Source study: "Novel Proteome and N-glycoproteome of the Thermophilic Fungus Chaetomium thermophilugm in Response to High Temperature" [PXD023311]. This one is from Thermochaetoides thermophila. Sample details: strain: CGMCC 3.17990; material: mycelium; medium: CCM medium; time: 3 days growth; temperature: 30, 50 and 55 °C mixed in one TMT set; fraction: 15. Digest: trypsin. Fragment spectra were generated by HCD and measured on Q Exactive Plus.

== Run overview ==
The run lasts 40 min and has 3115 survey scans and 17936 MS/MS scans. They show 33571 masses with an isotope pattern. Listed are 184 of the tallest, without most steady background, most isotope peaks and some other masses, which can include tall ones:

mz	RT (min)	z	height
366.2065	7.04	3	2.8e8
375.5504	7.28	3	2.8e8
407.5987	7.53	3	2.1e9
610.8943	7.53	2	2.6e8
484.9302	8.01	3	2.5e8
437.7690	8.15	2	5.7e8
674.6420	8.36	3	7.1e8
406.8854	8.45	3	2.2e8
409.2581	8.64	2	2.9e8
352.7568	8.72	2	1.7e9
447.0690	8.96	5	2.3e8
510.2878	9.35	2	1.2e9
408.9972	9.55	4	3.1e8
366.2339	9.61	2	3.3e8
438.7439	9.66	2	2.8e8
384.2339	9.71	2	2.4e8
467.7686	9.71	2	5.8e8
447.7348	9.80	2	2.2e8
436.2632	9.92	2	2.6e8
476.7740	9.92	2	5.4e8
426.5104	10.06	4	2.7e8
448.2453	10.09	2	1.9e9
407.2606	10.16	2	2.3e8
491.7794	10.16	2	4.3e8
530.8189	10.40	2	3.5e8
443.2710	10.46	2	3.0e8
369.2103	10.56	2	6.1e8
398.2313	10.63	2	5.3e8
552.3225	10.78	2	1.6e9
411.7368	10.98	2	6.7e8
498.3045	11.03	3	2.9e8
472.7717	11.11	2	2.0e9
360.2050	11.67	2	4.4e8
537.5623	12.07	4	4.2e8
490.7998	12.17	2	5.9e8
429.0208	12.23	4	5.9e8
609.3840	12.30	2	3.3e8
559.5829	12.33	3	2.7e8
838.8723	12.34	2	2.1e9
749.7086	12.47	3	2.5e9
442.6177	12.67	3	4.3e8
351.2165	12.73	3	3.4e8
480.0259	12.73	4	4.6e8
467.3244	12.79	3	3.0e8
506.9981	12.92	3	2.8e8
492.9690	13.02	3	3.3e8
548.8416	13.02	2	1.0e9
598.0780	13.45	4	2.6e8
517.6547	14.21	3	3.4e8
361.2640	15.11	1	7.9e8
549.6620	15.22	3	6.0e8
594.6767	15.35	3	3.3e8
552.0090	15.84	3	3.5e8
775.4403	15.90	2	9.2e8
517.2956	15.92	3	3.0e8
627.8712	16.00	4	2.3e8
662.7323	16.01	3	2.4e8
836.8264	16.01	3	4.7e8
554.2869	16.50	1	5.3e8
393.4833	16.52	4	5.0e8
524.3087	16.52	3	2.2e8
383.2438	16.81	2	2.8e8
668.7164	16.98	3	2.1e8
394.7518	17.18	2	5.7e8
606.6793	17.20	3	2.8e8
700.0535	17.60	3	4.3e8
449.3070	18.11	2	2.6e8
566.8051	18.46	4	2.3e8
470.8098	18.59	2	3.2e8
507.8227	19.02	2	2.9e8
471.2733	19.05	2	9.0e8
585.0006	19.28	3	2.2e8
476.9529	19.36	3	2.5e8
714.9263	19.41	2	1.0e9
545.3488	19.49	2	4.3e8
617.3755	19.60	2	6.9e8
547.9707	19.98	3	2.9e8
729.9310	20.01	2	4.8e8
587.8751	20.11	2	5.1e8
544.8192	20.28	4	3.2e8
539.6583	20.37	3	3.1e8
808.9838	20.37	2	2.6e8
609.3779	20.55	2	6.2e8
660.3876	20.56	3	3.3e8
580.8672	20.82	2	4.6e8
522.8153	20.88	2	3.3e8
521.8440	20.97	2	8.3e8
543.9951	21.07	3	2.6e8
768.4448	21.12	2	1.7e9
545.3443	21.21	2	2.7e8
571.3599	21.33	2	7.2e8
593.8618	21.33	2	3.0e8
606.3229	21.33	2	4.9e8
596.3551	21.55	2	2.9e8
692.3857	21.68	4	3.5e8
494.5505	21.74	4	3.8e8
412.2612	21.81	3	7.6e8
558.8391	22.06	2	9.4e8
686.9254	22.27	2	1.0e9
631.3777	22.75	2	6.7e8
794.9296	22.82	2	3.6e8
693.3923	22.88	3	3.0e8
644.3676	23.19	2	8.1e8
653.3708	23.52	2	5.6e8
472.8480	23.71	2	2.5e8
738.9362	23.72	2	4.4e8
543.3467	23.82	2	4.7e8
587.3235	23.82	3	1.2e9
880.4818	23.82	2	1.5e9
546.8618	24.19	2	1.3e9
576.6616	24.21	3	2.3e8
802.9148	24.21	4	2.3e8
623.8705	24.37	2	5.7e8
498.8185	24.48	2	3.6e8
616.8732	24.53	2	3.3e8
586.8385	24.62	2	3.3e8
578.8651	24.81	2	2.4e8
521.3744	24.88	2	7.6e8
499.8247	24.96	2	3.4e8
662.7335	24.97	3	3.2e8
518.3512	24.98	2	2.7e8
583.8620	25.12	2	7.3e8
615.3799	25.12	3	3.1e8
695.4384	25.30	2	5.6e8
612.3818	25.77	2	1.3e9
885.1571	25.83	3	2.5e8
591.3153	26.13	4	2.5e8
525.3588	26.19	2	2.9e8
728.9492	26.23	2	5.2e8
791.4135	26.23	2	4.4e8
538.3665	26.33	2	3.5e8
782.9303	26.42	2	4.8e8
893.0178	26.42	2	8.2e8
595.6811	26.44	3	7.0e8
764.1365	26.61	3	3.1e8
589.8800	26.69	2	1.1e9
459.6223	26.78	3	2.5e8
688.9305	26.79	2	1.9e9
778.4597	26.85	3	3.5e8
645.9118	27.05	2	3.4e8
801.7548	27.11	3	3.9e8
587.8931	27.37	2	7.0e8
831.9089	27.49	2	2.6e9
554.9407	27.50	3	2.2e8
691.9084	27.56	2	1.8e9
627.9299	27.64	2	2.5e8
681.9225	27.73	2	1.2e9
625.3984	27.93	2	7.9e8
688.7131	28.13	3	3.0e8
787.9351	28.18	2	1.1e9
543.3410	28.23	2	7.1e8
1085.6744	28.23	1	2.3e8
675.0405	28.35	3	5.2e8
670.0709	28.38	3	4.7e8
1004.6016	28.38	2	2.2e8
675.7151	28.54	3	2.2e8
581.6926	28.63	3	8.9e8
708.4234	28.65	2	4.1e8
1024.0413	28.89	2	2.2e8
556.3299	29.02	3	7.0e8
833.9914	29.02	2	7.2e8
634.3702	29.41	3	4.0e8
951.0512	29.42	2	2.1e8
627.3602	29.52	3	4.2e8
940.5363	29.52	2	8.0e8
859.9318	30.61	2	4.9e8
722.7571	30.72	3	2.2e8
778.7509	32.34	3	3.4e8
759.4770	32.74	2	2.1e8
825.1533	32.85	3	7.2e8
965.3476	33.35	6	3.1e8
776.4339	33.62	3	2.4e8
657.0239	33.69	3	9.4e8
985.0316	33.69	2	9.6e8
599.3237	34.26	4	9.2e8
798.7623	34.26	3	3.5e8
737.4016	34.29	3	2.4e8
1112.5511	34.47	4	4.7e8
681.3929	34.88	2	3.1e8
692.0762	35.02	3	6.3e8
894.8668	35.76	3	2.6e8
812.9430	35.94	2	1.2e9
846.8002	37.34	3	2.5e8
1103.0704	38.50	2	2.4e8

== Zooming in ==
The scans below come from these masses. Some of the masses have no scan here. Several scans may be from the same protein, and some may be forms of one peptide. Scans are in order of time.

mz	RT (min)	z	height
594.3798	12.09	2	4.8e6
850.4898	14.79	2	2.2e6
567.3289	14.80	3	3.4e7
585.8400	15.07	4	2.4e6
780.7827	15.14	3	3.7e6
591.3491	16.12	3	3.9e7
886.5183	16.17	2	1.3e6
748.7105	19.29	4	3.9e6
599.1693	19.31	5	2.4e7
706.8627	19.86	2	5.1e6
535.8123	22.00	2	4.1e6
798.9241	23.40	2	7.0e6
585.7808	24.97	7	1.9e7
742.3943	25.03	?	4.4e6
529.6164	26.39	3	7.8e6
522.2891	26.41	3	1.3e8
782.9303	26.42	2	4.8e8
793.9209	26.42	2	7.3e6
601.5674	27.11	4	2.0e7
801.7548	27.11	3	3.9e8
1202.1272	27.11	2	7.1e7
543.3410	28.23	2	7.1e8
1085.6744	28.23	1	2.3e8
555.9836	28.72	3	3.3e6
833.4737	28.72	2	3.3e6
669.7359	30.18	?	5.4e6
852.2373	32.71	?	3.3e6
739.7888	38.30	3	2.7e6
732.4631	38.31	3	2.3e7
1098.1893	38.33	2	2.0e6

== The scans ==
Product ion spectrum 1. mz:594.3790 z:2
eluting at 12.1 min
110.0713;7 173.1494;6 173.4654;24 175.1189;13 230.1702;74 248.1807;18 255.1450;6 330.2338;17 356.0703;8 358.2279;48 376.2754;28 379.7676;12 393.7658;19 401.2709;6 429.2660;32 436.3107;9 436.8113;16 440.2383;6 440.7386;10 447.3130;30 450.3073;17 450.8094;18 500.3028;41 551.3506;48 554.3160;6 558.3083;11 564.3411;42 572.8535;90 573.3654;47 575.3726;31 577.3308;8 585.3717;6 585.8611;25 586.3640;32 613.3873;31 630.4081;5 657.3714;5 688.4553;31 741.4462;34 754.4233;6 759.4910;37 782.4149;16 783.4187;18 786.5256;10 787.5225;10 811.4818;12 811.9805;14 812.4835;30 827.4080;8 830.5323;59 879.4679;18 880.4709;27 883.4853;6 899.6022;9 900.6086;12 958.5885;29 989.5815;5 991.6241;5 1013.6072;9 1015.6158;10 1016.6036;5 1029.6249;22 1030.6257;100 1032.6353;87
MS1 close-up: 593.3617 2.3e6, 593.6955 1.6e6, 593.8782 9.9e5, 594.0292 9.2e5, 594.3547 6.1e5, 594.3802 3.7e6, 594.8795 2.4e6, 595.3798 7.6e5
Peptide matches:
1. [+229.1629]-QAALQAK[+229.1629] | very strong
From: Importin-95 (CTHT_0012280, G0S143, Chaetomium thermophilum)
Identified fragments: 230.1702 is cleaved tag | 330.2338 is a1 | 358.2279 is b1 | 376.2754 is y1 | 401.2709 is a2 | 429.2660 is b2 | 447.3130 is y2 | 500.3028 is b3 | 575.3726 is y3 | 585.3717 is precursor-H2O++ | 585.8611 is precursor-NH3++ | 586.3640 is precursor-NH3++ iso1 | 613.3873 is b4 | 688.4553 is y4 | 741.4462 is b5 | 759.4910 is y5 | 812.4835 is b6 | 830.5323 is y6
Likely co-fragmented peptide: [+229.1629]-K[+229.1629]GAALPPSTGPAPR (3+), giving 175.1189 is y1 | 782.4149 is y8 | 786.5256 is b4 | 879.4679 is y9 | 899.6022 is b5

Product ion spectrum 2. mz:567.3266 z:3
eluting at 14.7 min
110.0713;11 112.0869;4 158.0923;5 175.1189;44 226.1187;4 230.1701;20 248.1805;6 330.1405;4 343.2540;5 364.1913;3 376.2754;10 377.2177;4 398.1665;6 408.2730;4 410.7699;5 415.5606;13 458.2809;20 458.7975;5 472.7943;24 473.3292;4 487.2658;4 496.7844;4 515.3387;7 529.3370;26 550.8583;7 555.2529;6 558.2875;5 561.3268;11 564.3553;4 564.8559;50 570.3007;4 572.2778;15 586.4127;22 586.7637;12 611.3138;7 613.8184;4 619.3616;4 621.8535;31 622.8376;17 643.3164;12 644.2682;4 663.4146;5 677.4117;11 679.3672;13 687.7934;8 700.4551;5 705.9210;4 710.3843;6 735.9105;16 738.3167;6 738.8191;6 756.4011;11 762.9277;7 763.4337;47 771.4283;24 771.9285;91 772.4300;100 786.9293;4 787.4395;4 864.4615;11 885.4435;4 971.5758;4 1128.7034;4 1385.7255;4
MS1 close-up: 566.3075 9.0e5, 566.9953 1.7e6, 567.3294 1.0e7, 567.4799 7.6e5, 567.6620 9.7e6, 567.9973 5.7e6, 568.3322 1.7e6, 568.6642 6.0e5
Peptide matches:
1. [+229.1629]-LDK[+229.1629]EIAPQGDR | very strong
From: Importin-95 (CTHT_0012280, G0S143, Chaetomium thermophilum)
Identified fragments: 112.0869 is immonium R-NH3 | 158.0923 is y1-NH3 | 175.1189 is y1 | 226.1187 is int(PQ) | 230.1701 is cleaved tag | 330.1405 is y3-NH3 | 343.2540 is b1 | 398.1665 is int(PQGD) | 408.2730 is b3++ | 458.2809 is b2 | 472.7943 is b4++ | 529.3370 is b5++ | 555.2529 is y5-NH3 | 561.3268 is precursor-H2O+++ | 564.8559 is b6++ | 572.2778 is y5 | 621.8535 is y9++ | 643.3164 is y6 | 677.4117 is b8++ | 679.3672 is y10++ | 705.9210 is b9++ | 756.4011 is y7 | 763.4337 is b10++ | 885.4435 is y8 | 1128.7034 is b6

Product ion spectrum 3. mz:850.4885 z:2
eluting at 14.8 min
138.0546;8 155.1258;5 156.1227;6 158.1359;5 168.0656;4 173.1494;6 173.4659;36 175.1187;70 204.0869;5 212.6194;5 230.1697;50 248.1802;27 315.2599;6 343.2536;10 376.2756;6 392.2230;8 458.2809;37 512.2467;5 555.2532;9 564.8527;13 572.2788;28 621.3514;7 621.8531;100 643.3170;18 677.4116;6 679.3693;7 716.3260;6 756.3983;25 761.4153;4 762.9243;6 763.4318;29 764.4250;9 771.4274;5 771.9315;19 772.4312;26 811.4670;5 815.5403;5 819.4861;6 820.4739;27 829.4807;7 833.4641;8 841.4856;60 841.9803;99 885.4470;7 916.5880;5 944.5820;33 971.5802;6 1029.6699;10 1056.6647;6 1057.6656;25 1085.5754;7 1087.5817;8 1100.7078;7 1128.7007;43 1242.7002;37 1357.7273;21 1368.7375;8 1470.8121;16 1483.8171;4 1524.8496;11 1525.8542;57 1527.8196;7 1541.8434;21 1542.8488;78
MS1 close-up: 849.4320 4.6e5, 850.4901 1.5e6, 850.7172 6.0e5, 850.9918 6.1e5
The same neutral mass as scan 2, at another charge and at about the same time. Recurring here: scan 2's b10++, y1, y5, y6, y7, y8, y9++ and y10++.
Peptide matches:
1. [+229.1629]-LDK[+229.1629]EIAPQGDR | very strong
From: Importin-95 (CTHT_0012280, G0S143, Chaetomium thermophilum)
Identified fragments: 175.1187 is y1 | 230.1697 is cleaved tag | 315.2599 is a1 | 343.2536 is b1 | 458.2809 is b2 | 555.2532 is y5-NH3 | 564.8527 is b6++ | 572.2788 is y5 | 621.8531 is y9++ | 643.3170 is y6 | 677.4116 is b8++ | 679.3693 is y10++ | 756.3983 is y7 | 763.4318 is b10++ | 815.5403 is b3 | 841.4856 is precursor-H2O++ | 841.9803 is precursor-NH3++ | 885.4470 is y8 | 916.5880 is a4 | 944.5820 is b4 | 1029.6699 is a5 | 1057.6656 is b5 | 1100.7078 is a6 | 1128.7007 is b6 | 1242.7002 is y9 | 1357.7273 is y10 | 1525.8542 is b10

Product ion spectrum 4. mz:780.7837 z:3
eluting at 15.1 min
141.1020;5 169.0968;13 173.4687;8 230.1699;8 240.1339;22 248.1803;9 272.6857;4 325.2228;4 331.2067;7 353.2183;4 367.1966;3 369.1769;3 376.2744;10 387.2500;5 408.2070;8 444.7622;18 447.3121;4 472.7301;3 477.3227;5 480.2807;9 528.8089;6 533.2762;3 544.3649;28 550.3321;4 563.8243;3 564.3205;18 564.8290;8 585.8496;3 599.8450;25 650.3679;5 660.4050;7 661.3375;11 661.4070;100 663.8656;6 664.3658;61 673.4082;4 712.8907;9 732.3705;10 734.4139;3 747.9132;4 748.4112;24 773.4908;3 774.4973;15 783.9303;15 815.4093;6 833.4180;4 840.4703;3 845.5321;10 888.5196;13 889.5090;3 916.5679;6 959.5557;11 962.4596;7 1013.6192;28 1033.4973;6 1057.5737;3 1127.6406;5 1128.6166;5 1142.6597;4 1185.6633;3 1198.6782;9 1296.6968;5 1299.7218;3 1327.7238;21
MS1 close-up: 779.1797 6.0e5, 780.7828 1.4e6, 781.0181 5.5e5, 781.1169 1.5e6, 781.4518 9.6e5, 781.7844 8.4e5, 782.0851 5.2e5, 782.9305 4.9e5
Peptide matches:
1. [+229.1629]-K[+229.1629]ADDAPAAEPAALPSTK[+229.1629] | very strong
From: thioredoxin-dependent peroxiredoxin (CTHT_0063520, G0SEF1, Chaetomium thermophilum)
Identified fragments: 141.1020 is int(AP-CO) | 169.0968 is int(AP) | 230.1699 is cleaved tag | 240.1339 is int(APA) | 331.2067 is y4++ | 353.2183 is int(PAAL) | 369.1769 is int(PAAE) | 376.2744 is y1 | 387.2500 is b3++ | 444.7622 is b4++ | 477.3227 is y2 | 480.2807 is b5++ | 528.8089 is b6++ | 564.3205 is b7++ | 599.8450 is b8++ | 661.4070 is y4 | 664.3658 is b9++ | 712.8907 is b10++ | 748.4112 is b11++ | 773.4908 is b3 | 774.4973 is y5 | 783.9303 is b12++ | 840.4703 is b13++ | 845.5321 is y6 | 888.5196 is b4 | 916.5679 is y7 | 959.5557 is b5 | 1013.6192 is y8 | 1127.6406 is b7 | 1142.6597 is y9 | 1198.6782 is b8 | 1299.7218 is a9 | 1327.7238 is b9

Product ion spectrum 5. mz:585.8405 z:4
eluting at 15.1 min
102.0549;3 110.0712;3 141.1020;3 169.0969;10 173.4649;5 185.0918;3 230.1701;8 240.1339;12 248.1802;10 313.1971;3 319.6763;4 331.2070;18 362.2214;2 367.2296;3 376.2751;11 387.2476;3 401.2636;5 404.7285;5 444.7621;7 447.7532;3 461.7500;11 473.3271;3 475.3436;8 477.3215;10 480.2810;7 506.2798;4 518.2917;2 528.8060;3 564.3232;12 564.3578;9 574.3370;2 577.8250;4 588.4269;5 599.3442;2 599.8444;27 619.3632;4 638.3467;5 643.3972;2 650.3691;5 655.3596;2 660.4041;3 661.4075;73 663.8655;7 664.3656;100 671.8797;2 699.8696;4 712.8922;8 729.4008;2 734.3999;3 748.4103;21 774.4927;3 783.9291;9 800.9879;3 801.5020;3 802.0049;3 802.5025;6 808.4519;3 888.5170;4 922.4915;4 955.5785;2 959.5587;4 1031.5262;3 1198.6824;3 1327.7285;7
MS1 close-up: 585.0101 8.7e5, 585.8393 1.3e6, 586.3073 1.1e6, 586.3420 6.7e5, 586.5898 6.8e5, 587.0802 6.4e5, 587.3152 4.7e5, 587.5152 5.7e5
The same neutral mass as scan 4, in a different charge state and at about the same time. Shared peaks include that scan's b10++, b11++, b12++, y1, y2, y4, y4++ and y5.
Peptide matches:
1. [+229.1629]-K[+229.1629]ADDAPAAEPAALPSTK[+229.1629] | very strong
From: thioredoxin-dependent peroxiredoxin (CTHT_0063520, G0SEF1, Chaetomium thermophilum)
Identified fragments: 102.0549 is immonium E | 141.1020 is int(AP-CO) | 169.0969 is int(AP) | 185.0918 is int(PS) | 230.1701 is cleaved tag | 240.1339 is int(APA) | 331.2070 is y4++ | 376.2751 is y1 | 387.2476 is b3++ | 444.7621 is b4++ | 477.3215 is y2 | 480.2810 is b5++ | 528.8060 is b6++ | 564.3232 is b7++ | 564.3578 is y3 | 599.8444 is b8++ | 643.3972 is y4-H2O | 655.3596 is b9-H2O++ | 661.4075 is y4 | 664.3656 is b9++ | 712.8922 is b10++ | 748.4103 is b11++ | 774.4927 is y5 | 783.9291 is b12++ | 888.5170 is b4 | 959.5587 is b5 | 1198.6824 is b8 | 1327.7285 is b9

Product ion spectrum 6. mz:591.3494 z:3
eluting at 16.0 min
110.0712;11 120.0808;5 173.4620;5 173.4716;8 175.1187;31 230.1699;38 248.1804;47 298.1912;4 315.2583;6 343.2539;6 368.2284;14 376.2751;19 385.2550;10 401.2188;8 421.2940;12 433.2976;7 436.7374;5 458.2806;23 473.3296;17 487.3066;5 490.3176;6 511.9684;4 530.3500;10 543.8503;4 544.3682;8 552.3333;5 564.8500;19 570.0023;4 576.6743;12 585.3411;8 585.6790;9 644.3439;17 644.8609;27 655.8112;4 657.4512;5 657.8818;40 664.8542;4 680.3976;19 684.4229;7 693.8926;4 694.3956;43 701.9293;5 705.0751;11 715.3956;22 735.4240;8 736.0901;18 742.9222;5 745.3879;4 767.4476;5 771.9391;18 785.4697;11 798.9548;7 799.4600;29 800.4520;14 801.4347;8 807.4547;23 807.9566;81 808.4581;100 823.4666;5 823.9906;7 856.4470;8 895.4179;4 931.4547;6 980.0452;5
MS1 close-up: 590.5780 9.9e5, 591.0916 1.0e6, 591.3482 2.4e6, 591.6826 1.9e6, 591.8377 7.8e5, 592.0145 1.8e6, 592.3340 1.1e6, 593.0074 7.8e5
Peptide matches:
1. [+229.1629]-IDGETGEK[+229.1629]VPLR | very strong
From: Uncharacterized protein (CTHT_0035800, G0S715, Chaetomium thermophilum)
Identified fragments: 175.1187 is y1 | 230.1699 is cleaved tag | 315.2583 is a1 | 343.2539 is b1 | 368.2284 is y3-NH3 | 385.2550 is y3 | 421.2940 is y5++ | 458.2806 is b2 | 487.3066 is a3 | 564.8500 is y8++ | 585.3411 is precursor-H2O+++ | 585.6790 is precursor-H2O+++ iso1 | 644.3439 is b4 | 644.8609 is b8++ | 657.8818 is y10++ | 694.3956 is b9++ | 715.3956 is y11++ | 742.9222 is b10++ | 745.3879 is b5 | 799.4600 is b11++ | 931.4547 is b7

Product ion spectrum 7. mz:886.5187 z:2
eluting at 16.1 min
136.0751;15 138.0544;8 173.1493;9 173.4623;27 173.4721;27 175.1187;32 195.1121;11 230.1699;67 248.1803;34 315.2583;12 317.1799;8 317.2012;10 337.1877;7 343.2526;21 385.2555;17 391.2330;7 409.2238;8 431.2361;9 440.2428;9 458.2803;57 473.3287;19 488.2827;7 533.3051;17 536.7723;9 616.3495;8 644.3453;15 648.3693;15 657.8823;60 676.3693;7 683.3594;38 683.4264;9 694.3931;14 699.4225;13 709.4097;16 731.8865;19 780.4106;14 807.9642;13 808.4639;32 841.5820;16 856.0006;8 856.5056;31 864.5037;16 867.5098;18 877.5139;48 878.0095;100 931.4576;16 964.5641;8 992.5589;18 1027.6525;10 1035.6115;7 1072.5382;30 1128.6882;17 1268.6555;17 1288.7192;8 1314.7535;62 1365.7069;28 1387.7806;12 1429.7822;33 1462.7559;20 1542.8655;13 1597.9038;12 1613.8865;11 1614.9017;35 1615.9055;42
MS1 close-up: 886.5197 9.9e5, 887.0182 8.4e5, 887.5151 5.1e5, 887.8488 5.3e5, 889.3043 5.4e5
The same neutral mass as scan 6, in a different charge state and at about the same time. The peaks in common include that scan's b1, b2, b4, b7, b9++, y1, y3 and y10++.
Peptide matches:
1. [+229.1629]-IDGETGEK[+229.1629]VPLR | very strong
From: Uncharacterized protein (CTHT_0035800, G0S715, Chaetomium thermophilum)
Identified fragments: 175.1187 is y1 | 230.1699 is cleaved tag | 315.2583 is a1 | 343.2526 is b1 | 385.2555 is y3 | 458.2803 is b2 | 616.3495 is a4 | 644.3453 is b4 | 657.8823 is y10++ | 683.4264 is int(EK[+229.1629]VP) | 694.3931 is b9++ | 841.5820 is y5 | 877.5139 is precursor-H2O++ | 878.0095 is precursor-NH3++ | 931.4576 is b7 | 1027.6525 is y7 | 1128.6882 is y8 | 1288.7192 is b8 | 1314.7535 is y10 | 1387.7806 is b9 | 1429.7822 is y11 | 1597.9038 is b11

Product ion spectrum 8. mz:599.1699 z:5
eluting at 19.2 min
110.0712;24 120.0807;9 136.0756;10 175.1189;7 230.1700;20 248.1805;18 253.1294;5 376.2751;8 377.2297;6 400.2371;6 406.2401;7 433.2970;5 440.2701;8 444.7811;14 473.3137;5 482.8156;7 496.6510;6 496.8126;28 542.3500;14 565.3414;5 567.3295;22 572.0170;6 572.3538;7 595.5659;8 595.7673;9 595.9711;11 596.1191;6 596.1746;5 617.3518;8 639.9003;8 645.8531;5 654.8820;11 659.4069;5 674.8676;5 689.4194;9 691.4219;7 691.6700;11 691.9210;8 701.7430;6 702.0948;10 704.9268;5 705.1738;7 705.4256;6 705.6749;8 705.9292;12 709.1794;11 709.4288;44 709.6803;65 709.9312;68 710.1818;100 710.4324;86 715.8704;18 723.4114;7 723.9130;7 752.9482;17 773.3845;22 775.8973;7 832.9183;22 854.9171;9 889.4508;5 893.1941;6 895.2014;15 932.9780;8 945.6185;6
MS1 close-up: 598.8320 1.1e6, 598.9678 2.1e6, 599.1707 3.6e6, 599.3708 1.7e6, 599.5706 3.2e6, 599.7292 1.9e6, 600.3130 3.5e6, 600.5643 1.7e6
Peptide matches:
1. [+229.1629]-SK[+229.1629]VDELK[+229.1629]PEFQNVGK[+229.1629]K[+229.1629] | strong
From: Putative guanine nucleotide-binding protein (CTHT_0047160, G0S9U0, Chaetomium thermophilum)
Identified fragments: 120.0807 is immonium F | 230.1700 is cleaved tag | 376.2751 is y1 | 444.7811 is b4++ | 496.6510 is b7+++ | 572.0170 is b9+++ | 572.3538 is b9+++ iso1 | 595.5659 is precursor-H2O^5 | 595.7673 is precursor-NH3^5 | 595.9711 is precursor-NH3^5 iso1 | 596.1746 is precursor-NH3^5 iso2 | 639.9003 is y7++ | 701.7430 is b12+++ | 702.0948 is y12+++ | 752.9482 is y9++

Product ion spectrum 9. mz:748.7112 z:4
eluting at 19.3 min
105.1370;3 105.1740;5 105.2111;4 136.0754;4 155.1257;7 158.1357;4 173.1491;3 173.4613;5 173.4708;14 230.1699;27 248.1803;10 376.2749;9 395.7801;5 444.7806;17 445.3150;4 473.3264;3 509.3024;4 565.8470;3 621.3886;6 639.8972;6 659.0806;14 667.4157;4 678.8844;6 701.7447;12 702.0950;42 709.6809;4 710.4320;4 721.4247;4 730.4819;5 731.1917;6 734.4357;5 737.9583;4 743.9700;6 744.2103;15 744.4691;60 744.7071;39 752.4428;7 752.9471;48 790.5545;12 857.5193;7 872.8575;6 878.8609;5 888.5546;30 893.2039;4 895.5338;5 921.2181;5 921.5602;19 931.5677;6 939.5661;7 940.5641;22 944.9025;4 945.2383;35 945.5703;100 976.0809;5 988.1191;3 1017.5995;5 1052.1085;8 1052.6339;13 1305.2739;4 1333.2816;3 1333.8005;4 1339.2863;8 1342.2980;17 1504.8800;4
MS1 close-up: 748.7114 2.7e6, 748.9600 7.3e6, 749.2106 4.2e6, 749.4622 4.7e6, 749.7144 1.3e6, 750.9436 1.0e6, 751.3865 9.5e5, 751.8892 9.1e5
Same neutral mass as scan 8, at another charge and at about the same time. The peaks in common include that scan's b4++, b12+++, y1, y7++, y9++ and y12+++.
Peptide matches:
1. [+229.1629]-SK[+229.1629]VDELK[+229.1629]PEFQNVGK[+229.1629]K[+229.1629] | very strong
From: Putative guanine nucleotide-binding protein (CTHT_0047160, G0S9U0, Chaetomium thermophilum)
Identified fragments: 230.1699 is cleaved tag | 376.2749 is y1 | 395.7801 is y3++ | 444.7806 is b4++ | 445.3150 is y4++ | 509.3024 is b5++ | 565.8470 is b6++ | 621.3886 is y10+++ | 639.8972 is y7++ | 659.0806 is y11+++ | 701.7447 is b12+++ | 702.0950 is y12+++ | 744.2103 is precursor-H2O++++ | 744.4691 is b7++ | 752.9471 is y9++ | 790.5545 is y3 | 857.5193 is b9++ | 872.8575 is b15+++ | 888.5546 is b4 | 931.5677 is y10++ | 988.1191 is y11++ | 1017.5995 is b5 | 1052.1085 is b12++ | 1052.6339 is y12++ | 1504.8800 is y9

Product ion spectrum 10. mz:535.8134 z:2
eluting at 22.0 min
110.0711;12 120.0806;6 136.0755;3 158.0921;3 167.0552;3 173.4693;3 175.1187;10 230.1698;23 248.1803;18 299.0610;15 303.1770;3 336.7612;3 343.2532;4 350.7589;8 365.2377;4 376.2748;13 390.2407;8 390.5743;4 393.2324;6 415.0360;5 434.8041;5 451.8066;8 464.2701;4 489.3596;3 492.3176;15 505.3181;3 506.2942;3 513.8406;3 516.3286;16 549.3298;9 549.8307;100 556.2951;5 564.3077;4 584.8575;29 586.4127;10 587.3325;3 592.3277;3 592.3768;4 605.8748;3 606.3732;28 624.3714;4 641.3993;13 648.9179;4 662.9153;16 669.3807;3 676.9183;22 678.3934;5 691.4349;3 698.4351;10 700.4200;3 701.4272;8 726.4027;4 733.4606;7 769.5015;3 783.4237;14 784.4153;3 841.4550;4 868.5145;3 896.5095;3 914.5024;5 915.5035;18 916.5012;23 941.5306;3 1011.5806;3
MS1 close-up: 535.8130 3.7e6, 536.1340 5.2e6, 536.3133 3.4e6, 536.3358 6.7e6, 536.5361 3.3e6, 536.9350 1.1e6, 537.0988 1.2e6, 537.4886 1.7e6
Peptide matches:
1. [+229.1629]-YYLGGLR | strong
From: Reverse transcriptase domain-containing protein (CTHT_0008870, G0S062, Chaetomium thermophilum)
Identified fragments: 136.0755 is immonium Y | 158.0921 is y1-NH3 | 175.1187 is y1 | 230.1698 is cleaved tag | 365.2377 is a1 | 393.2324 is b1 | 556.2951 is b2 | 669.3807 is b3 | 678.3934 is y6 | 726.4027 is b4 | 783.4237 is b5 | 868.5145 is a6 | 896.5095 is b6

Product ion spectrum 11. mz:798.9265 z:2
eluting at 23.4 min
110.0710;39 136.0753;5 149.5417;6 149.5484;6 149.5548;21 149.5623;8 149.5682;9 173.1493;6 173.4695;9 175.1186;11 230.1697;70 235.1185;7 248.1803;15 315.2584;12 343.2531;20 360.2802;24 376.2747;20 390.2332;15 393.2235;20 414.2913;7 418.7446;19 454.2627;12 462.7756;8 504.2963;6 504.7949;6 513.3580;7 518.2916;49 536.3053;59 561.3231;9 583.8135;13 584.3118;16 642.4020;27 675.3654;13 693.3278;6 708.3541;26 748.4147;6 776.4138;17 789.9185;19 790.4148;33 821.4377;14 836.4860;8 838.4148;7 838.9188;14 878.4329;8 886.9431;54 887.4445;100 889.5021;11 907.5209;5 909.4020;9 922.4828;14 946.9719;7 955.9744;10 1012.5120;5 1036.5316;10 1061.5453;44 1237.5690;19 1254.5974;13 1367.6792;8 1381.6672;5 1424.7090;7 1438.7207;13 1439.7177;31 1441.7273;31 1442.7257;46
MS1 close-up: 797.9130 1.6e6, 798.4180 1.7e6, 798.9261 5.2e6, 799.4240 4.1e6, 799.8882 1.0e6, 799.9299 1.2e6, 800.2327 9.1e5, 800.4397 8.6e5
Peptide matches:
1. [+229.1629]-LW[+31.9898]NTLGDC[+57.0215]K[+229.1629] | strong
From: Putative guanine nucleotide-binding protein (CTHT_0047160, G0S9U0, Chaetomium thermophilum)
Identified fragments: 230.1697 is cleaved tag | 315.2584 is a1 | 343.2531 is b1 | 376.2747 is y1 | 518.2916 is y2-H2O | 536.3053 is y2 | 561.3231 is b2 | 675.3654 is b3 | 708.3541 is y4 | 748.4147 is a4 | 776.4138 is b4 | 789.9185 is precursor-H2O++ | 790.4148 is precursor-NH3++ | 821.4377 is y5 | 889.5021 is b5 | 922.4828 is y6 | 1036.5316 is y7 | 1061.5453 is b7 | 1237.5690 is y8-NH3 | 1254.5974 is y8

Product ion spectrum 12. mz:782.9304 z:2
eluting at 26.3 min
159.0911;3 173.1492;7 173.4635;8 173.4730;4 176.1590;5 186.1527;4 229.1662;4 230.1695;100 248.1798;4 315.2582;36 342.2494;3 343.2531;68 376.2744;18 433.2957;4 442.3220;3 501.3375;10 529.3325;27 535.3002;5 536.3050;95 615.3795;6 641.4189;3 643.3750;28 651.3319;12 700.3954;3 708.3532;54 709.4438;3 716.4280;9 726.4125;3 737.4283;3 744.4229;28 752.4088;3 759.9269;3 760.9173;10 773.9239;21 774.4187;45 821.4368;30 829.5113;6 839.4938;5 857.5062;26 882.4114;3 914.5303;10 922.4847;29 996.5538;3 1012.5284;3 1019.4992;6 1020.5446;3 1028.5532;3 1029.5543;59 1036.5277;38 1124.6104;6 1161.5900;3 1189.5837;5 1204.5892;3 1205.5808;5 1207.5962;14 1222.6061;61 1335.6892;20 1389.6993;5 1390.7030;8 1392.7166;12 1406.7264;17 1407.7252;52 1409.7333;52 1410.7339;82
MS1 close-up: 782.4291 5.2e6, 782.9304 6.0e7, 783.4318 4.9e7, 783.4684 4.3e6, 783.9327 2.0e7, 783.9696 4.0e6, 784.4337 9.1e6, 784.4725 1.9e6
Relative to scan 11, the neutral mass is about 31.99 Da lighter. Shared peaks include that scan's b1, y1, y2, y4, y5, y6 and y7. Shifted by that mass: that scan's b2 to 529.3325, b3 to 643.3750, b4 to 744.4229, b5 to 857.5062, b7 to 1029.5543.
Peptide matches:
1. [+229.1629]-LWNTLGDC[+57.0215]K[+229.1629] | very strong
From: Putative guanine nucleotide-binding protein (CTHT_0047160, G0S9U0, Chaetomium thermophilum)
Identified fragments: 159.0911 is immonium W | 230.1695 is cleaved tag | 315.2582 is a1 | 343.2531 is b1 | 376.2744 is y1 | 501.3375 is a2 | 529.3325 is b2 | 536.3050 is y2 | 615.3795 is a3 | 643.3750 is b3 | 651.3319 is y3 | 708.3532 is y4 | 716.4280 is a4 | 726.4125 is b4-H2O | 744.4229 is b4 | 773.9239 is precursor-H2O++ | 774.4187 is precursor-NH3++ | 821.4368 is y5 | 829.5113 is a5 | 839.4938 is b5-H2O | 857.5062 is b5 | 914.5303 is b6 | 922.4847 is y6 | 1012.5284 is b7-NH3 | 1019.4992 is y7-NH3 | 1029.5543 is b7 | 1036.5277 is y7 | 1161.5900 is a8 | 1189.5837 is b8 | 1204.5892 is y8-H2O | 1205.5808 is y8-NH3 | 1222.6061 is y8
Likely co-fragmented peptide: [+229.1629]-LVGAASEYLGK[+229.1629] (2+), giving 433.2957 is y2 | 442.3220 is b2 | 641.4189 is b5 | 709.4438 is y4 | 996.5538 is y7 | 1124.6104 is y9

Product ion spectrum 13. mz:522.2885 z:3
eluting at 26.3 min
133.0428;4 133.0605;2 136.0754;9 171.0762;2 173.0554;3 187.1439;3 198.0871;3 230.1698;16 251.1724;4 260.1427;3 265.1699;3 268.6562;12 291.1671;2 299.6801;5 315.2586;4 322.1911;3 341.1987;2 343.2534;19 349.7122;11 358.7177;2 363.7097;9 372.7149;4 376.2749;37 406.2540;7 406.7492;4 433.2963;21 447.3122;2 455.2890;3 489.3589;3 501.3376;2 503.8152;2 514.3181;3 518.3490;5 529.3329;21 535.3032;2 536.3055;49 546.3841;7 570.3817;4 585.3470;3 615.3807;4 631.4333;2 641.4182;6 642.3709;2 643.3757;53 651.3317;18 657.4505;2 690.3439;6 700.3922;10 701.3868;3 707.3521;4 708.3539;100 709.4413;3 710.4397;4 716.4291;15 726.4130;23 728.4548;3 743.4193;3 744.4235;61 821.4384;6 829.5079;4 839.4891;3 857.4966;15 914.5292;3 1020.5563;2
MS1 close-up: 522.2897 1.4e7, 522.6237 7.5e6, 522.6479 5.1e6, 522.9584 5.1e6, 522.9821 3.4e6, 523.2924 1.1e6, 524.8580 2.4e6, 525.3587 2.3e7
The same neutral mass as scan 12, at another charge and at about the same time. The peaks in common include that scan's b3, b4, b6, y1, y2, y3, y4 and y5.
Peptide matches:
1. [+229.1629]-LWNTLGDC[+57.0215]K[+229.1629] | very strong
From: Putative guanine nucleotide-binding protein (CTHT_0047160, G0S9U0, Chaetomium thermophilum)
Identified fragments: 133.0428 is immonium C(cam) | 173.0554 is int(GD) | 230.1698 is cleaved tag | 260.1427 is y2-NH3++ | 268.6562 is y2++ | 315.2586 is a1 | 343.2534 is b1 | 376.2749 is y1 | 501.3376 is a2 | 529.3329 is b2 | 536.3055 is y2 | 615.3807 is a3 | 643.3757 is b3 | 651.3317 is y3 | 690.3439 is y4-H2O | 708.3539 is y4 | 716.4291 is a4 | 726.4130 is b4-H2O | 744.4235 is b4 | 821.4384 is y5 | 839.4891 is b5-H2O | 914.5292 is b6

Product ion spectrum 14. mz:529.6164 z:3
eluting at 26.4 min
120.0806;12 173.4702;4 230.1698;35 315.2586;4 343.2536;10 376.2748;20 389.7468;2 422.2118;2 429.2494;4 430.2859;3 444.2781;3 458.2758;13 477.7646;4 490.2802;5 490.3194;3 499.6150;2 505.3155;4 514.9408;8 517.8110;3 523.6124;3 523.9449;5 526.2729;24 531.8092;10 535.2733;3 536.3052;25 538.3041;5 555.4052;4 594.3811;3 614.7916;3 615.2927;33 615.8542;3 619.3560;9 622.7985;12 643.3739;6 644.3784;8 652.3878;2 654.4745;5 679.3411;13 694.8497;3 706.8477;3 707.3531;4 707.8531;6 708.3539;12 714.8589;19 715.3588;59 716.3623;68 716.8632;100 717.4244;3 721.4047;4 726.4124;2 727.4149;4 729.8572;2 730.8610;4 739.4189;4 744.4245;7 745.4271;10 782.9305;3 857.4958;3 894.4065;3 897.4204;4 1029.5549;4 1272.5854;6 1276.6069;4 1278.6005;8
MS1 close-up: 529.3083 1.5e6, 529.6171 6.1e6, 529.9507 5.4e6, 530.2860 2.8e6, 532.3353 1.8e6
Relative to scan 12, the neutral mass is about 21.98 Da heavier. Shared peaks include scan 12's b1, b3, b4, y1 and y2.
Peptide matches:
1. [+229.1629]-LWNTLGDC[+57.0215]K[+229.1629] with a sodium ion in place of a proton (+21.982 Da) (unlocalised) | strong
From: Putative guanine nucleotide-binding protein (CTHT_0047160, G0S9U0, Chaetomium thermophilum)
Identified fragments: 230.1698 is cleaved tag | 315.2586 is a1 | 343.2536 is b1 | 376.2748 is y1 | 422.2118 is y5++ | 523.6124 is precursor-H2O+++ | 523.9449 is precursor-NH3+++ | 536.3052 is y2 | 622.7985 is y8++ | 643.3739 is b3 | 726.4124 is b4-H2O | 744.4245 is b4

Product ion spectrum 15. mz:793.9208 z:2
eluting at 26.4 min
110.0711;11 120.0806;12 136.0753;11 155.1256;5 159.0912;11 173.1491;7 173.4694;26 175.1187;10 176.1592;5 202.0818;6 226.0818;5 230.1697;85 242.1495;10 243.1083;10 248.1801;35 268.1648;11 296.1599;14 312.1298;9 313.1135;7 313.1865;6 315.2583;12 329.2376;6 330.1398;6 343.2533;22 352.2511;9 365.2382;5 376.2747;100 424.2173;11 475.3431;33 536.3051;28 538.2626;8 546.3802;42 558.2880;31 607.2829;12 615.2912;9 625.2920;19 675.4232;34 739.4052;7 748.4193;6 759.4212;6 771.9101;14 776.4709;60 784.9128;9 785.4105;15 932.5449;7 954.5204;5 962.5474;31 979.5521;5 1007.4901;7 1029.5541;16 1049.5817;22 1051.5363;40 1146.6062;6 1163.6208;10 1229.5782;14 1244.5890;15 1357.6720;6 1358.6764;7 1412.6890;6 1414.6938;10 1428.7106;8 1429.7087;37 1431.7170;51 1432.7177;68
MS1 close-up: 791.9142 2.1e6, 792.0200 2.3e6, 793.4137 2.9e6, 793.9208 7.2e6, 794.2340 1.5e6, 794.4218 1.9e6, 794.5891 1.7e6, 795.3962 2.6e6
Peptide matches: unknown

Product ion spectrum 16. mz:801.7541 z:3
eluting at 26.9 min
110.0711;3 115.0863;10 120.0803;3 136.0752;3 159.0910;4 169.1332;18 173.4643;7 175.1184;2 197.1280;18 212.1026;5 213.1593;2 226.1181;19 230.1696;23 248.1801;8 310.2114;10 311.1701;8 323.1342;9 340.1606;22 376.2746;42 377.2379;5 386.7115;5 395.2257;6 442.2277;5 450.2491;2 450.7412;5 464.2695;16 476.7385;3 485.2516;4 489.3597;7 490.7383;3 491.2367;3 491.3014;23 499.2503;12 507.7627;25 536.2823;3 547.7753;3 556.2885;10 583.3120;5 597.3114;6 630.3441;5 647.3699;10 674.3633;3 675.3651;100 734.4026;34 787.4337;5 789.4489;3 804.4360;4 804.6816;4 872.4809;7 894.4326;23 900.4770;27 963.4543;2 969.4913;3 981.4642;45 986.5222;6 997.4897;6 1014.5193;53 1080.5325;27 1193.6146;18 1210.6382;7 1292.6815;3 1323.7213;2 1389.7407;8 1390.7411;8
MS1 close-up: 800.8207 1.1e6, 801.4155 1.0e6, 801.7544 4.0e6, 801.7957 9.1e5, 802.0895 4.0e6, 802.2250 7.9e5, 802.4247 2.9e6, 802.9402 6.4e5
Peptide matches:
1. [+229.1629]-FSPNPQNPVIVSC[+57.0215]GWDK[+229.1629] | very strong
From: Putative guanine nucleotide-binding protein (CTHT_0047160, G0S9U0, Chaetomium thermophilum)
Identified fragments: 120.0803 is immonium F | 159.0910 is immonium W | 169.1332 is int(PV-CO) | 197.1280 is int(PV) | 212.1026 is int(PN) | 213.1593 is int(VI) | 226.1181 is int(PQ) | 230.1696 is cleaved tag | 310.2114 is int(PVI) | 311.1701 is int(NPV) | 340.1606 is int(NPQ) | 376.2746 is y1 | 377.2379 is b1 | 464.2695 is b2 | 491.2367 is y6++ | 491.3014 is y2 | 536.2823 is int(PQNPV) | 597.3114 is y8++ | 647.3699 is a4 | 675.3651 is b4 | 734.4026 is y4 | 872.4809 is a6 | 894.4326 is y5 | 900.4770 is b6 | 963.4543 is y6-H2O | 981.4642 is y6 | 986.5222 is a7 | 997.4897 is b7-NH3 | 1014.5193 is b7 | 1080.5325 is y7 | 1193.6146 is y8 | 1210.6382 is b9 | 1292.6815 is y9 | 1323.7213 is b10 | 1389.7407 is y10 | 1390.7411 is y10 iso1

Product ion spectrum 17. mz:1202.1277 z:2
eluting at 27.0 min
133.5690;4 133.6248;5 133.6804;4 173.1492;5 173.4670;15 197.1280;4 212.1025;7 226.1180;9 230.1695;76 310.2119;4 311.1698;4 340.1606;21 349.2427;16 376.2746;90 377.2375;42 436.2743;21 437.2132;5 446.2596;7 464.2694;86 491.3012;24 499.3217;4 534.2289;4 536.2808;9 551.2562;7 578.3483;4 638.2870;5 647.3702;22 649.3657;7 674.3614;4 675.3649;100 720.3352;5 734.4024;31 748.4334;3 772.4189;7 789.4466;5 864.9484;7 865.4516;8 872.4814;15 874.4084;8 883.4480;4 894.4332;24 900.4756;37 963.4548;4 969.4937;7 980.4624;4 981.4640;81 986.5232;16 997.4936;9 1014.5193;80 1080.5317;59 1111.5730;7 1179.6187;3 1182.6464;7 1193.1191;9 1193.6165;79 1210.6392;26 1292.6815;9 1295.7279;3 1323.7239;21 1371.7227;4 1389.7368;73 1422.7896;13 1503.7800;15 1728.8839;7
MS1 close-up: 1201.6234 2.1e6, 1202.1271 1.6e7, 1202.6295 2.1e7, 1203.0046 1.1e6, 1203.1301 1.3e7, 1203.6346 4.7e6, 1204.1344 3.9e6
The same neutral mass as scan 16, in a different charge state and at about the same time. Recurring here: scan 16's y2, y4, y5, y6, y7, y8, y9 and y10.
Peptide matches:
1. [+229.1629]-FSPNPQNPVIVSC[+57.0215]GWDK[+229.1629] | very strong
From: Putative guanine nucleotide-binding protein (CTHT_0047160, G0S9U0, Chaetomium thermophilum)
Identified fragments: 197.1280 is int(PV) | 212.1025 is int(PN) | 226.1180 is int(PQ) | 230.1695 is cleaved tag | 310.2119 is int(PVI) | 311.1698 is int(NPV) | 340.1606 is int(NPQ) | 349.2427 is a1 | 376.2746 is y1 | 377.2375 is b1 | 436.2743 is a2 | 437.2132 is int(PNPQ) | 446.2596 is b2-H2O | 464.2694 is b2 | 491.3012 is y2 | 536.2808 is int(PQNPV) | 551.2562 is int(PNPQN) | 647.3702 is a4 | 649.3657 is int(PQNPVI) | 675.3649 is b4 | 734.4024 is y4 | 772.4189 is b5 | 864.9484 is y13++ | 865.4516 is y13++ iso1 | 872.4814 is a6 | 883.4480 is b6-NH3 | 894.4332 is y5 | 900.4756 is b6 | 963.4548 is y6-H2O | 981.4640 is y6 | 986.5232 is a7 | 997.4936 is b7-NH3 | 1014.5193 is b7 | 1080.5317 is y7 | 1111.5730 is b8 | 1182.6464 is a9 | 1193.1191 is precursor-H2O++ | 1193.6165 is y8 | 1210.6392 is b9 | 1292.6815 is y9 | 1295.7279 is a10 | 1323.7239 is b10 | 1371.7227 is y10-H2O | 1389.7368 is y10 | 1422.7896 is b11 | 1503.7800 is y11 | 1728.8839 is y13

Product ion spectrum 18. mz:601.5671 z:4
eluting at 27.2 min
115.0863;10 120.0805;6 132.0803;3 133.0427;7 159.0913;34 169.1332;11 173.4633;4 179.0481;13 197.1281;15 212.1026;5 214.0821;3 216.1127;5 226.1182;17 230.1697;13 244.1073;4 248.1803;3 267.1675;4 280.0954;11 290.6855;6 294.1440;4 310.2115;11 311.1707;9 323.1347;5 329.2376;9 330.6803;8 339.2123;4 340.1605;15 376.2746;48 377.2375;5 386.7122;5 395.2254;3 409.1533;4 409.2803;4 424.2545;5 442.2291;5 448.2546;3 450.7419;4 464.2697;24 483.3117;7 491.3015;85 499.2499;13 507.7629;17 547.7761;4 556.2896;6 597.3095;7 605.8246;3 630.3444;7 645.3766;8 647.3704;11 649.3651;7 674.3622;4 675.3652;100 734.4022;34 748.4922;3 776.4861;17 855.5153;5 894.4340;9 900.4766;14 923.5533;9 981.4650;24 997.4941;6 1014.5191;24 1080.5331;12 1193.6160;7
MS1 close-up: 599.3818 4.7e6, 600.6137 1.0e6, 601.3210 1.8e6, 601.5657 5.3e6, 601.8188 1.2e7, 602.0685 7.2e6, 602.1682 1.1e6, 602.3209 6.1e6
The same neutral mass as scan 16, at another charge and at about the same time. The peaks in common include scan 16's y1, y2, y4, y5, y6, y7, y8 and y8++.
Peptide matches:
1. [+229.1629]-FSPNPQNPVIVSC[+57.0215]GWDK[+229.1629] | very strong
From: Putative guanine nucleotide-binding protein (CTHT_0047160, G0S9U0, Chaetomium thermophilum)
Identified fragments: 120.0805 is immonium F | 133.0427 is immonium C(cam) | 159.0913 is immonium W | 169.1332 is int(PV-CO) | 197.1281 is int(PV) | 212.1026 is int(PN) | 216.1127 is int(GW-CO) | 226.1182 is int(PQ) | 230.1697 is cleaved tag | 244.1073 is int(GW) | 310.2115 is int(PVI) | 311.1707 is int(NPV) | 330.6803 is y3-NH3++ | 340.1605 is int(NPQ) | 376.2746 is y1 | 377.2375 is b1 | 409.2803 is int(PVIV) | 424.2545 is int(NPVI) | 464.2697 is b2 | 491.3015 is y2 | 597.3095 is y8++ | 647.3704 is a4 | 649.3651 is int(PQNPVI) | 675.3652 is b4 | 734.4022 is y4 | 894.4340 is y5 | 900.4766 is b6 | 981.4650 is y6 | 997.4941 is b7-NH3 | 1014.5191 is b7 | 1080.5331 is y7 | 1193.6160 is y8

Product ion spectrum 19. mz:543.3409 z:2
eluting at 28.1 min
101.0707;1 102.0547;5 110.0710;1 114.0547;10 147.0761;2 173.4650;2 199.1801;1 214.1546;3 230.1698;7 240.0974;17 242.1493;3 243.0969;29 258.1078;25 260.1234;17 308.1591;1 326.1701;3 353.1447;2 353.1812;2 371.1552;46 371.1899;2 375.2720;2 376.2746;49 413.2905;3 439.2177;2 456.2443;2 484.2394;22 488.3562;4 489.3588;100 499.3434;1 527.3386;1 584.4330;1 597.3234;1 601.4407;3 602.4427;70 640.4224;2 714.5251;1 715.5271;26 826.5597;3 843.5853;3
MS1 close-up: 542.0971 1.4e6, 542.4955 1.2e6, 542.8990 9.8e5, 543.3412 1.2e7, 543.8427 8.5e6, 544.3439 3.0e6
Peptide matches:
1. [+42.0106]-AEQLILK[+229.1629] | very strong
From: Putative guanine nucleotide-binding protein (CTHT_0047160, G0S9U0, Chaetomium thermophilum)
Identified fragments: 101.0707 is immonium Q | 102.0547 is immonium E | 114.0547 is b1 | 214.1546 is int(QL-CO) | 230.1698 is cleaved tag | 240.0974 is int(EQ-H2O) | 242.1493 is int(QL) | 243.0969 is b2 | 258.1078 is int(EQ) | 353.1447 is b3-H2O | 353.1812 is int(EQL-H2O) | 371.1552 is b3 | 371.1899 is int(EQL) | 376.2746 is y1 | 456.2443 is a4 | 484.2394 is b4 | 489.3588 is y2 | 584.4330 is y3-H2O | 597.3234 is b5 | 602.4427 is y3 | 715.5271 is y4 | 826.5597 is y5-NH3 | 843.5853 is y5

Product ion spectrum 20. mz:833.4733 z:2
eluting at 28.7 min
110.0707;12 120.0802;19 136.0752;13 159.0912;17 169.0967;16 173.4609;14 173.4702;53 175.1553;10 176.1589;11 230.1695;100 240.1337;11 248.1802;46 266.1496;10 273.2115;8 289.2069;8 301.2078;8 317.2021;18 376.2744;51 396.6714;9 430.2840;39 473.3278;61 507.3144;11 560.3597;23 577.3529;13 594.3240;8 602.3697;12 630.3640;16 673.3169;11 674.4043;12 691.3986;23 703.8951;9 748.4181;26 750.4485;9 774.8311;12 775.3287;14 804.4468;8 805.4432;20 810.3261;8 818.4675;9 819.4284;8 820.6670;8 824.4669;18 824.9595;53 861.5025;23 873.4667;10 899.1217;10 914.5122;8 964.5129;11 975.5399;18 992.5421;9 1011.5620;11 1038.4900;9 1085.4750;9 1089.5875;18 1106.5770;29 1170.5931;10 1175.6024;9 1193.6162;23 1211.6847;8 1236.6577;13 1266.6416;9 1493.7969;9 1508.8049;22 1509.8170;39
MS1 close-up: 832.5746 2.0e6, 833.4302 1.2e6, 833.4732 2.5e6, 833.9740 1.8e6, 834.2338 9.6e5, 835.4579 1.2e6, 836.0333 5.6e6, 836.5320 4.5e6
Peptide matches:
1. [+229.1629]-SLFNGLMNSPK[+229.1629] | very strong
From: Importin-95 (CTHT_0012280, G0S143, Chaetomium thermophilum)
Identified fragments: 120.0802 is immonium F | 230.1695 is cleaved tag | 289.2069 is a1 | 317.2021 is b1 | 376.2744 is y1 | 430.2840 is b2 | 473.3278 is y2 | 560.3597 is y3 | 577.3529 is b3 | 674.4043 is y4 | 691.3986 is b4 | 748.4181 is b5 | 805.4432 is y5 | 824.4669 is precursor-H2O++ | 824.9595 is precursor-NH3++ | 861.5025 is b6 | 975.5399 is y7 | 992.5421 is b7 | 1089.5875 is y8 | 1106.5770 is b8 | 1175.6024 is b9-H2O | 1193.6162 is b9 | 1236.6577 is y9

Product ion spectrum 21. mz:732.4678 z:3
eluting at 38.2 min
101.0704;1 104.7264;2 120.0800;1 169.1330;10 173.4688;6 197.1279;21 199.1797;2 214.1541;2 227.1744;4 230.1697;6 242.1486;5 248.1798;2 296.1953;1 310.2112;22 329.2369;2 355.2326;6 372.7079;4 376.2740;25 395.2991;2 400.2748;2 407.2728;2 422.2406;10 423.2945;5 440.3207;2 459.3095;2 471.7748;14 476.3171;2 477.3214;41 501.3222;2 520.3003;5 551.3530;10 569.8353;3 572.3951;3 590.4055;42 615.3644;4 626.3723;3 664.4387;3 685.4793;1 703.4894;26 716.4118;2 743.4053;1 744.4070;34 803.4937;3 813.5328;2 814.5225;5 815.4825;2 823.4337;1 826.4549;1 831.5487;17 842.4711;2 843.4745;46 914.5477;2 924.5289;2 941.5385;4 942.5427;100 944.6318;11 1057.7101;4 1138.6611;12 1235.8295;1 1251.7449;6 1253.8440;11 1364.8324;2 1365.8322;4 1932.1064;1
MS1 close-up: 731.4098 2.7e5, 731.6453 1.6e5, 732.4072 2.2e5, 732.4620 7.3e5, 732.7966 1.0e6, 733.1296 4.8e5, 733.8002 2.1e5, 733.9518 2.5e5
Peptide matches:
1. [+229.1629]-VATNEVVPVLLQLLTK[+229.1629] | strong
From: Importin-95 (CTHT_0012280, G0S143, Chaetomium thermophilum)
Identified fragments: 101.0704 is immonium Q | 169.1330 is int(VP-CO) | 197.1279 is int(VP) | 199.1797 is int(LL-CO) | 214.1541 is int(LQ-CO) | 227.1744 is int(LL) | 230.1697 is cleaved tag | 242.1486 is int(LQ) | 296.1953 is int(VVP) | 310.2112 is int(PVL) | 329.2369 is b1 | 355.2326 is int(LLQ) | 376.2740 is y1 | 400.2748 is b2 | 407.2728 is y5-H2O++ | 423.2945 is int(PVLL) | 459.3095 is y2-H2O | 477.3214 is y2 | 501.3222 is b3 | 551.3530 is int(PVLLQ) | 572.3951 is y3-H2O | 590.4055 is y3 | 615.3644 is b4 | 664.4387 is int(PVLLQL) | 685.4793 is y4-H2O | 703.4894 is y4 | 716.4118 is a5 | 744.4070 is b5 | 813.5328 is y5-H2O | 814.5225 is y5-NH3 | 815.4825 is a6 | 826.4549 is b6-NH3 | 831.5487 is y5 | 843.4745 is b6 | 914.5477 is a7 | 924.5289 is b7-H2O | 942.5427 is b7 | 944.6318 is y6 | 1057.7101 is y7 | 1138.6611 is b9 | 1235.8295 is y9-H2O | 1251.7449 is b10 | 1253.8440 is y9 | 1364.8324 is b11 | 1365.8322 is b11 iso1

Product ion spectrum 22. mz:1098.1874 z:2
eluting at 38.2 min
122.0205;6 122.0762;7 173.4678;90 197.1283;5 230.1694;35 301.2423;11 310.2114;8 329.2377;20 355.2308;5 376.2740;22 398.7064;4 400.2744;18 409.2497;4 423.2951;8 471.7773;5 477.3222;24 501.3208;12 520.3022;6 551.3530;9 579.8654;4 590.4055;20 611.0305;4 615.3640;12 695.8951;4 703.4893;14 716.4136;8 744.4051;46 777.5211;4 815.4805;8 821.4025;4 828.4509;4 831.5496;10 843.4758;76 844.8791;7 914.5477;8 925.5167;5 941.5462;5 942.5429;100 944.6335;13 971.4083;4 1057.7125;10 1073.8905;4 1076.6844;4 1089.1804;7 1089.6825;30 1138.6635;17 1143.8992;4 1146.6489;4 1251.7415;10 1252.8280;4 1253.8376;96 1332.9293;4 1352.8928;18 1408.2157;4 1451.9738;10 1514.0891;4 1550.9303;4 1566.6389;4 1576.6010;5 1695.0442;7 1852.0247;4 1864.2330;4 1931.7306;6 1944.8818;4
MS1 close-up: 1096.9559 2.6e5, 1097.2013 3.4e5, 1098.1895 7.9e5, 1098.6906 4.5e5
The same neutral mass as scan 21, in a different charge state and at about the same time. Recurring here: scan 21's y1, y2, y3, y4, y5, y6, y7 and y9.
Peptide matches:
1. [+229.1629]-VATNEVVPVLLQLLTK[+229.1629] | very strong
From: Importin-95 (CTHT_0012280, G0S143, Chaetomium thermophilum)
Identified fragments: 197.1283 is int(VP) | 230.1694 is cleaved tag | 301.2423 is a1 | 310.2114 is int(PVL) | 329.2377 is b1 | 355.2308 is int(LLQ) | 376.2740 is y1 | 400.2744 is b2 | 423.2951 is int(PVLL) | 477.3222 is y2 | 501.3208 is b3 | 551.3530 is int(PVLLQ) | 590.4055 is y3 | 615.3640 is b4 | 703.4893 is y4 | 716.4136 is a5 | 744.4051 is b5 | 815.4805 is a6 | 831.5496 is y5 | 843.4758 is b6 | 914.5477 is a7 | 925.5167 is b7-NH3 | 942.5429 is b7 | 944.6335 is y6 | 1057.7125 is y7 | 1089.1804 is precursor-H2O++ | 1089.6825 is precursor-NH3++ | 1138.6635 is b9 | 1251.7415 is b10 | 1253.8376 is y9 | 1352.8928 is y10 | 1451.9738 is y11 | 1695.0442 is y13

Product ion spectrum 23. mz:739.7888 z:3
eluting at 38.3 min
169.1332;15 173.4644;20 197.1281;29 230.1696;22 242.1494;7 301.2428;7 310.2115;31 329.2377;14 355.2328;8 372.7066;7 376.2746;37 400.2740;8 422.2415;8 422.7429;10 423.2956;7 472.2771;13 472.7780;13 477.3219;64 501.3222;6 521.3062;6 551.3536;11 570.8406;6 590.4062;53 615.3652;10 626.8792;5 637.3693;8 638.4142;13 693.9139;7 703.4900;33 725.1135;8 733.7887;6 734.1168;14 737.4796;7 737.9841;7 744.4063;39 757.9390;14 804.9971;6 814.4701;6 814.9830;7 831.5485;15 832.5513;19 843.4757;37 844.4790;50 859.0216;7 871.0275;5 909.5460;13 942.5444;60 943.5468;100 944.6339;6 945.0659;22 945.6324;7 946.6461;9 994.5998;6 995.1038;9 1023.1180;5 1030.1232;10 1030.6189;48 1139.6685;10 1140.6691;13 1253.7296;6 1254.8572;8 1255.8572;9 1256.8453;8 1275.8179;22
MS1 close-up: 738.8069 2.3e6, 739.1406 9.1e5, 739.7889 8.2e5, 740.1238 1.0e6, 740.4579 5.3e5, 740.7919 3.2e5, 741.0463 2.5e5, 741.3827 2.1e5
Peptide matches: unknown

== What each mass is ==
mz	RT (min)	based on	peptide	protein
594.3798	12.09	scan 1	[+229.1629]-QAALQAK[+229.1629]	Importin-95 (G0S143)
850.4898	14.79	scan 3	[+229.1629]-LDK[+229.1629]EIAPQGDR	Importin-95 (G0S143)
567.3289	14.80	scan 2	[+229.1629]-LDK[+229.1629]EIAPQGDR	Importin-95 (G0S143)
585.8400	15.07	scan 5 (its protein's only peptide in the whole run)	[+229.1629]-K[+229.1629]ADDAPAAEPAALPSTK[+229.1629]	thioredoxin-dependent peroxiredoxin (G0SEF1) (rests on one peptide)
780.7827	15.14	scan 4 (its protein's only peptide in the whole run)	[+229.1629]-K[+229.1629]ADDAPAAEPAALPSTK[+229.1629]	thioredoxin-dependent peroxiredoxin (G0SEF1) (rests on one peptide)
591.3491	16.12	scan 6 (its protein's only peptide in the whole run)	[+229.1629]-IDGETGEK[+229.1629]VPLR	Uncharacterized protein (G0S715) (rests on one peptide)
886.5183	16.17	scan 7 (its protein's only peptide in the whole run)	[+229.1629]-IDGETGEK[+229.1629]VPLR	Uncharacterized protein (G0S715) (rests on one peptide)
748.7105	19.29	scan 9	[+229.1629]-SK[+229.1629]VDELK[+229.1629]PEFQNVGK[+229.1629]K[+229.1629]	Putative guanine nucleotide-binding protein (G0S9U0)
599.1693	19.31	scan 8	[+229.1629]-SK[+229.1629]VDELK[+229.1629]PEFQNVGK[+229.1629]K[+229.1629]	Putative guanine nucleotide-binding protein (G0S9U0)
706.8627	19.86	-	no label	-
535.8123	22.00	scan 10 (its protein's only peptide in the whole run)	[+229.1629]-YYLGGLR	Reverse transcriptase domain-containing protein (G0S062) (rests on one peptide)
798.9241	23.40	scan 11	[+229.1629]-LW[+31.9898]NTLGDC[+57.0215]K[+229.1629]	Putative guanine nucleotide-binding protein (G0S9U0)
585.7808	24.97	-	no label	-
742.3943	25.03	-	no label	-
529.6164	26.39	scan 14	[+229.1629]-LWNTLGDC[+57.0215]K[+229.1629], carrying a sodium ion in place of a proton (+21.982 Da) at an undetermined site	Putative guanine nucleotide-binding protein (G0S9U0)
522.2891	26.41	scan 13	[+229.1629]-LWNTLGDC[+57.0215]K[+229.1629]	Putative guanine nucleotide-binding protein (G0S9U0)
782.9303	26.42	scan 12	[+229.1629]-LWNTLGDC[+57.0215]K[+229.1629]	Putative guanine nucleotide-binding protein (G0S9U0)
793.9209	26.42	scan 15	no label	-
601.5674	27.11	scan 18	[+229.1629]-FSPNPQNPVIVSC[+57.0215]GWDK[+229.1629]	Putative guanine nucleotide-binding protein (G0S9U0)
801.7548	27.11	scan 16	[+229.1629]-FSPNPQNPVIVSC[+57.0215]GWDK[+229.1629]	Putative guanine nucleotide-binding protein (G0S9U0)
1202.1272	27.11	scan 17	[+229.1629]-FSPNPQNPVIVSC[+57.0215]GWDK[+229.1629]	Putative guanine nucleotide-binding protein (G0S9U0)
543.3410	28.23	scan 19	[+42.0106]-AEQLILK[+229.1629]	Putative guanine nucleotide-binding protein (G0S9U0)
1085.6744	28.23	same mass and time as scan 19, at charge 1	[+42.0106]-AEQLILK[+229.1629]	Putative guanine nucleotide-binding protein (G0S9U0)
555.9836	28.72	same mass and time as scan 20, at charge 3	[+229.1629]-SLFNGLMNSPK[+229.1629]	Importin-95 (G0S143)
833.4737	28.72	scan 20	[+229.1629]-SLFNGLMNSPK[+229.1629]	Importin-95 (G0S143)
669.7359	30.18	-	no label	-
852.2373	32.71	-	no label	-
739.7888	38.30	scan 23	no label	-
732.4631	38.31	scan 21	[+229.1629]-VATNEVVPVLLQLLTK[+229.1629]	Importin-95 (G0S143)
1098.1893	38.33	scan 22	[+229.1629]-VATNEVVPVLLQLLTK[+229.1629]	Importin-95 (G0S143)

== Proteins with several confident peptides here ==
- Scans 1, 2, 3, 20, 21 and 22: 4 peptides of Importin-95 (CTHT_0012280, G0S143, Chaetomium thermophilum). These scans cover residues 77-83, 322-337, 460-470 and 592-602 of its 877 residues.
- Scans 8, 9, 11, 12, 13, 14, 16, 17, 18 and 19: 4 peptides of Putative guanine nucleotide-binding protein (CTHT_0047160, G0S9U0, Chaetomium thermophilum). These scans cover residues 2-8, 131-139, 156-172 and 265-280 of its 316 residues.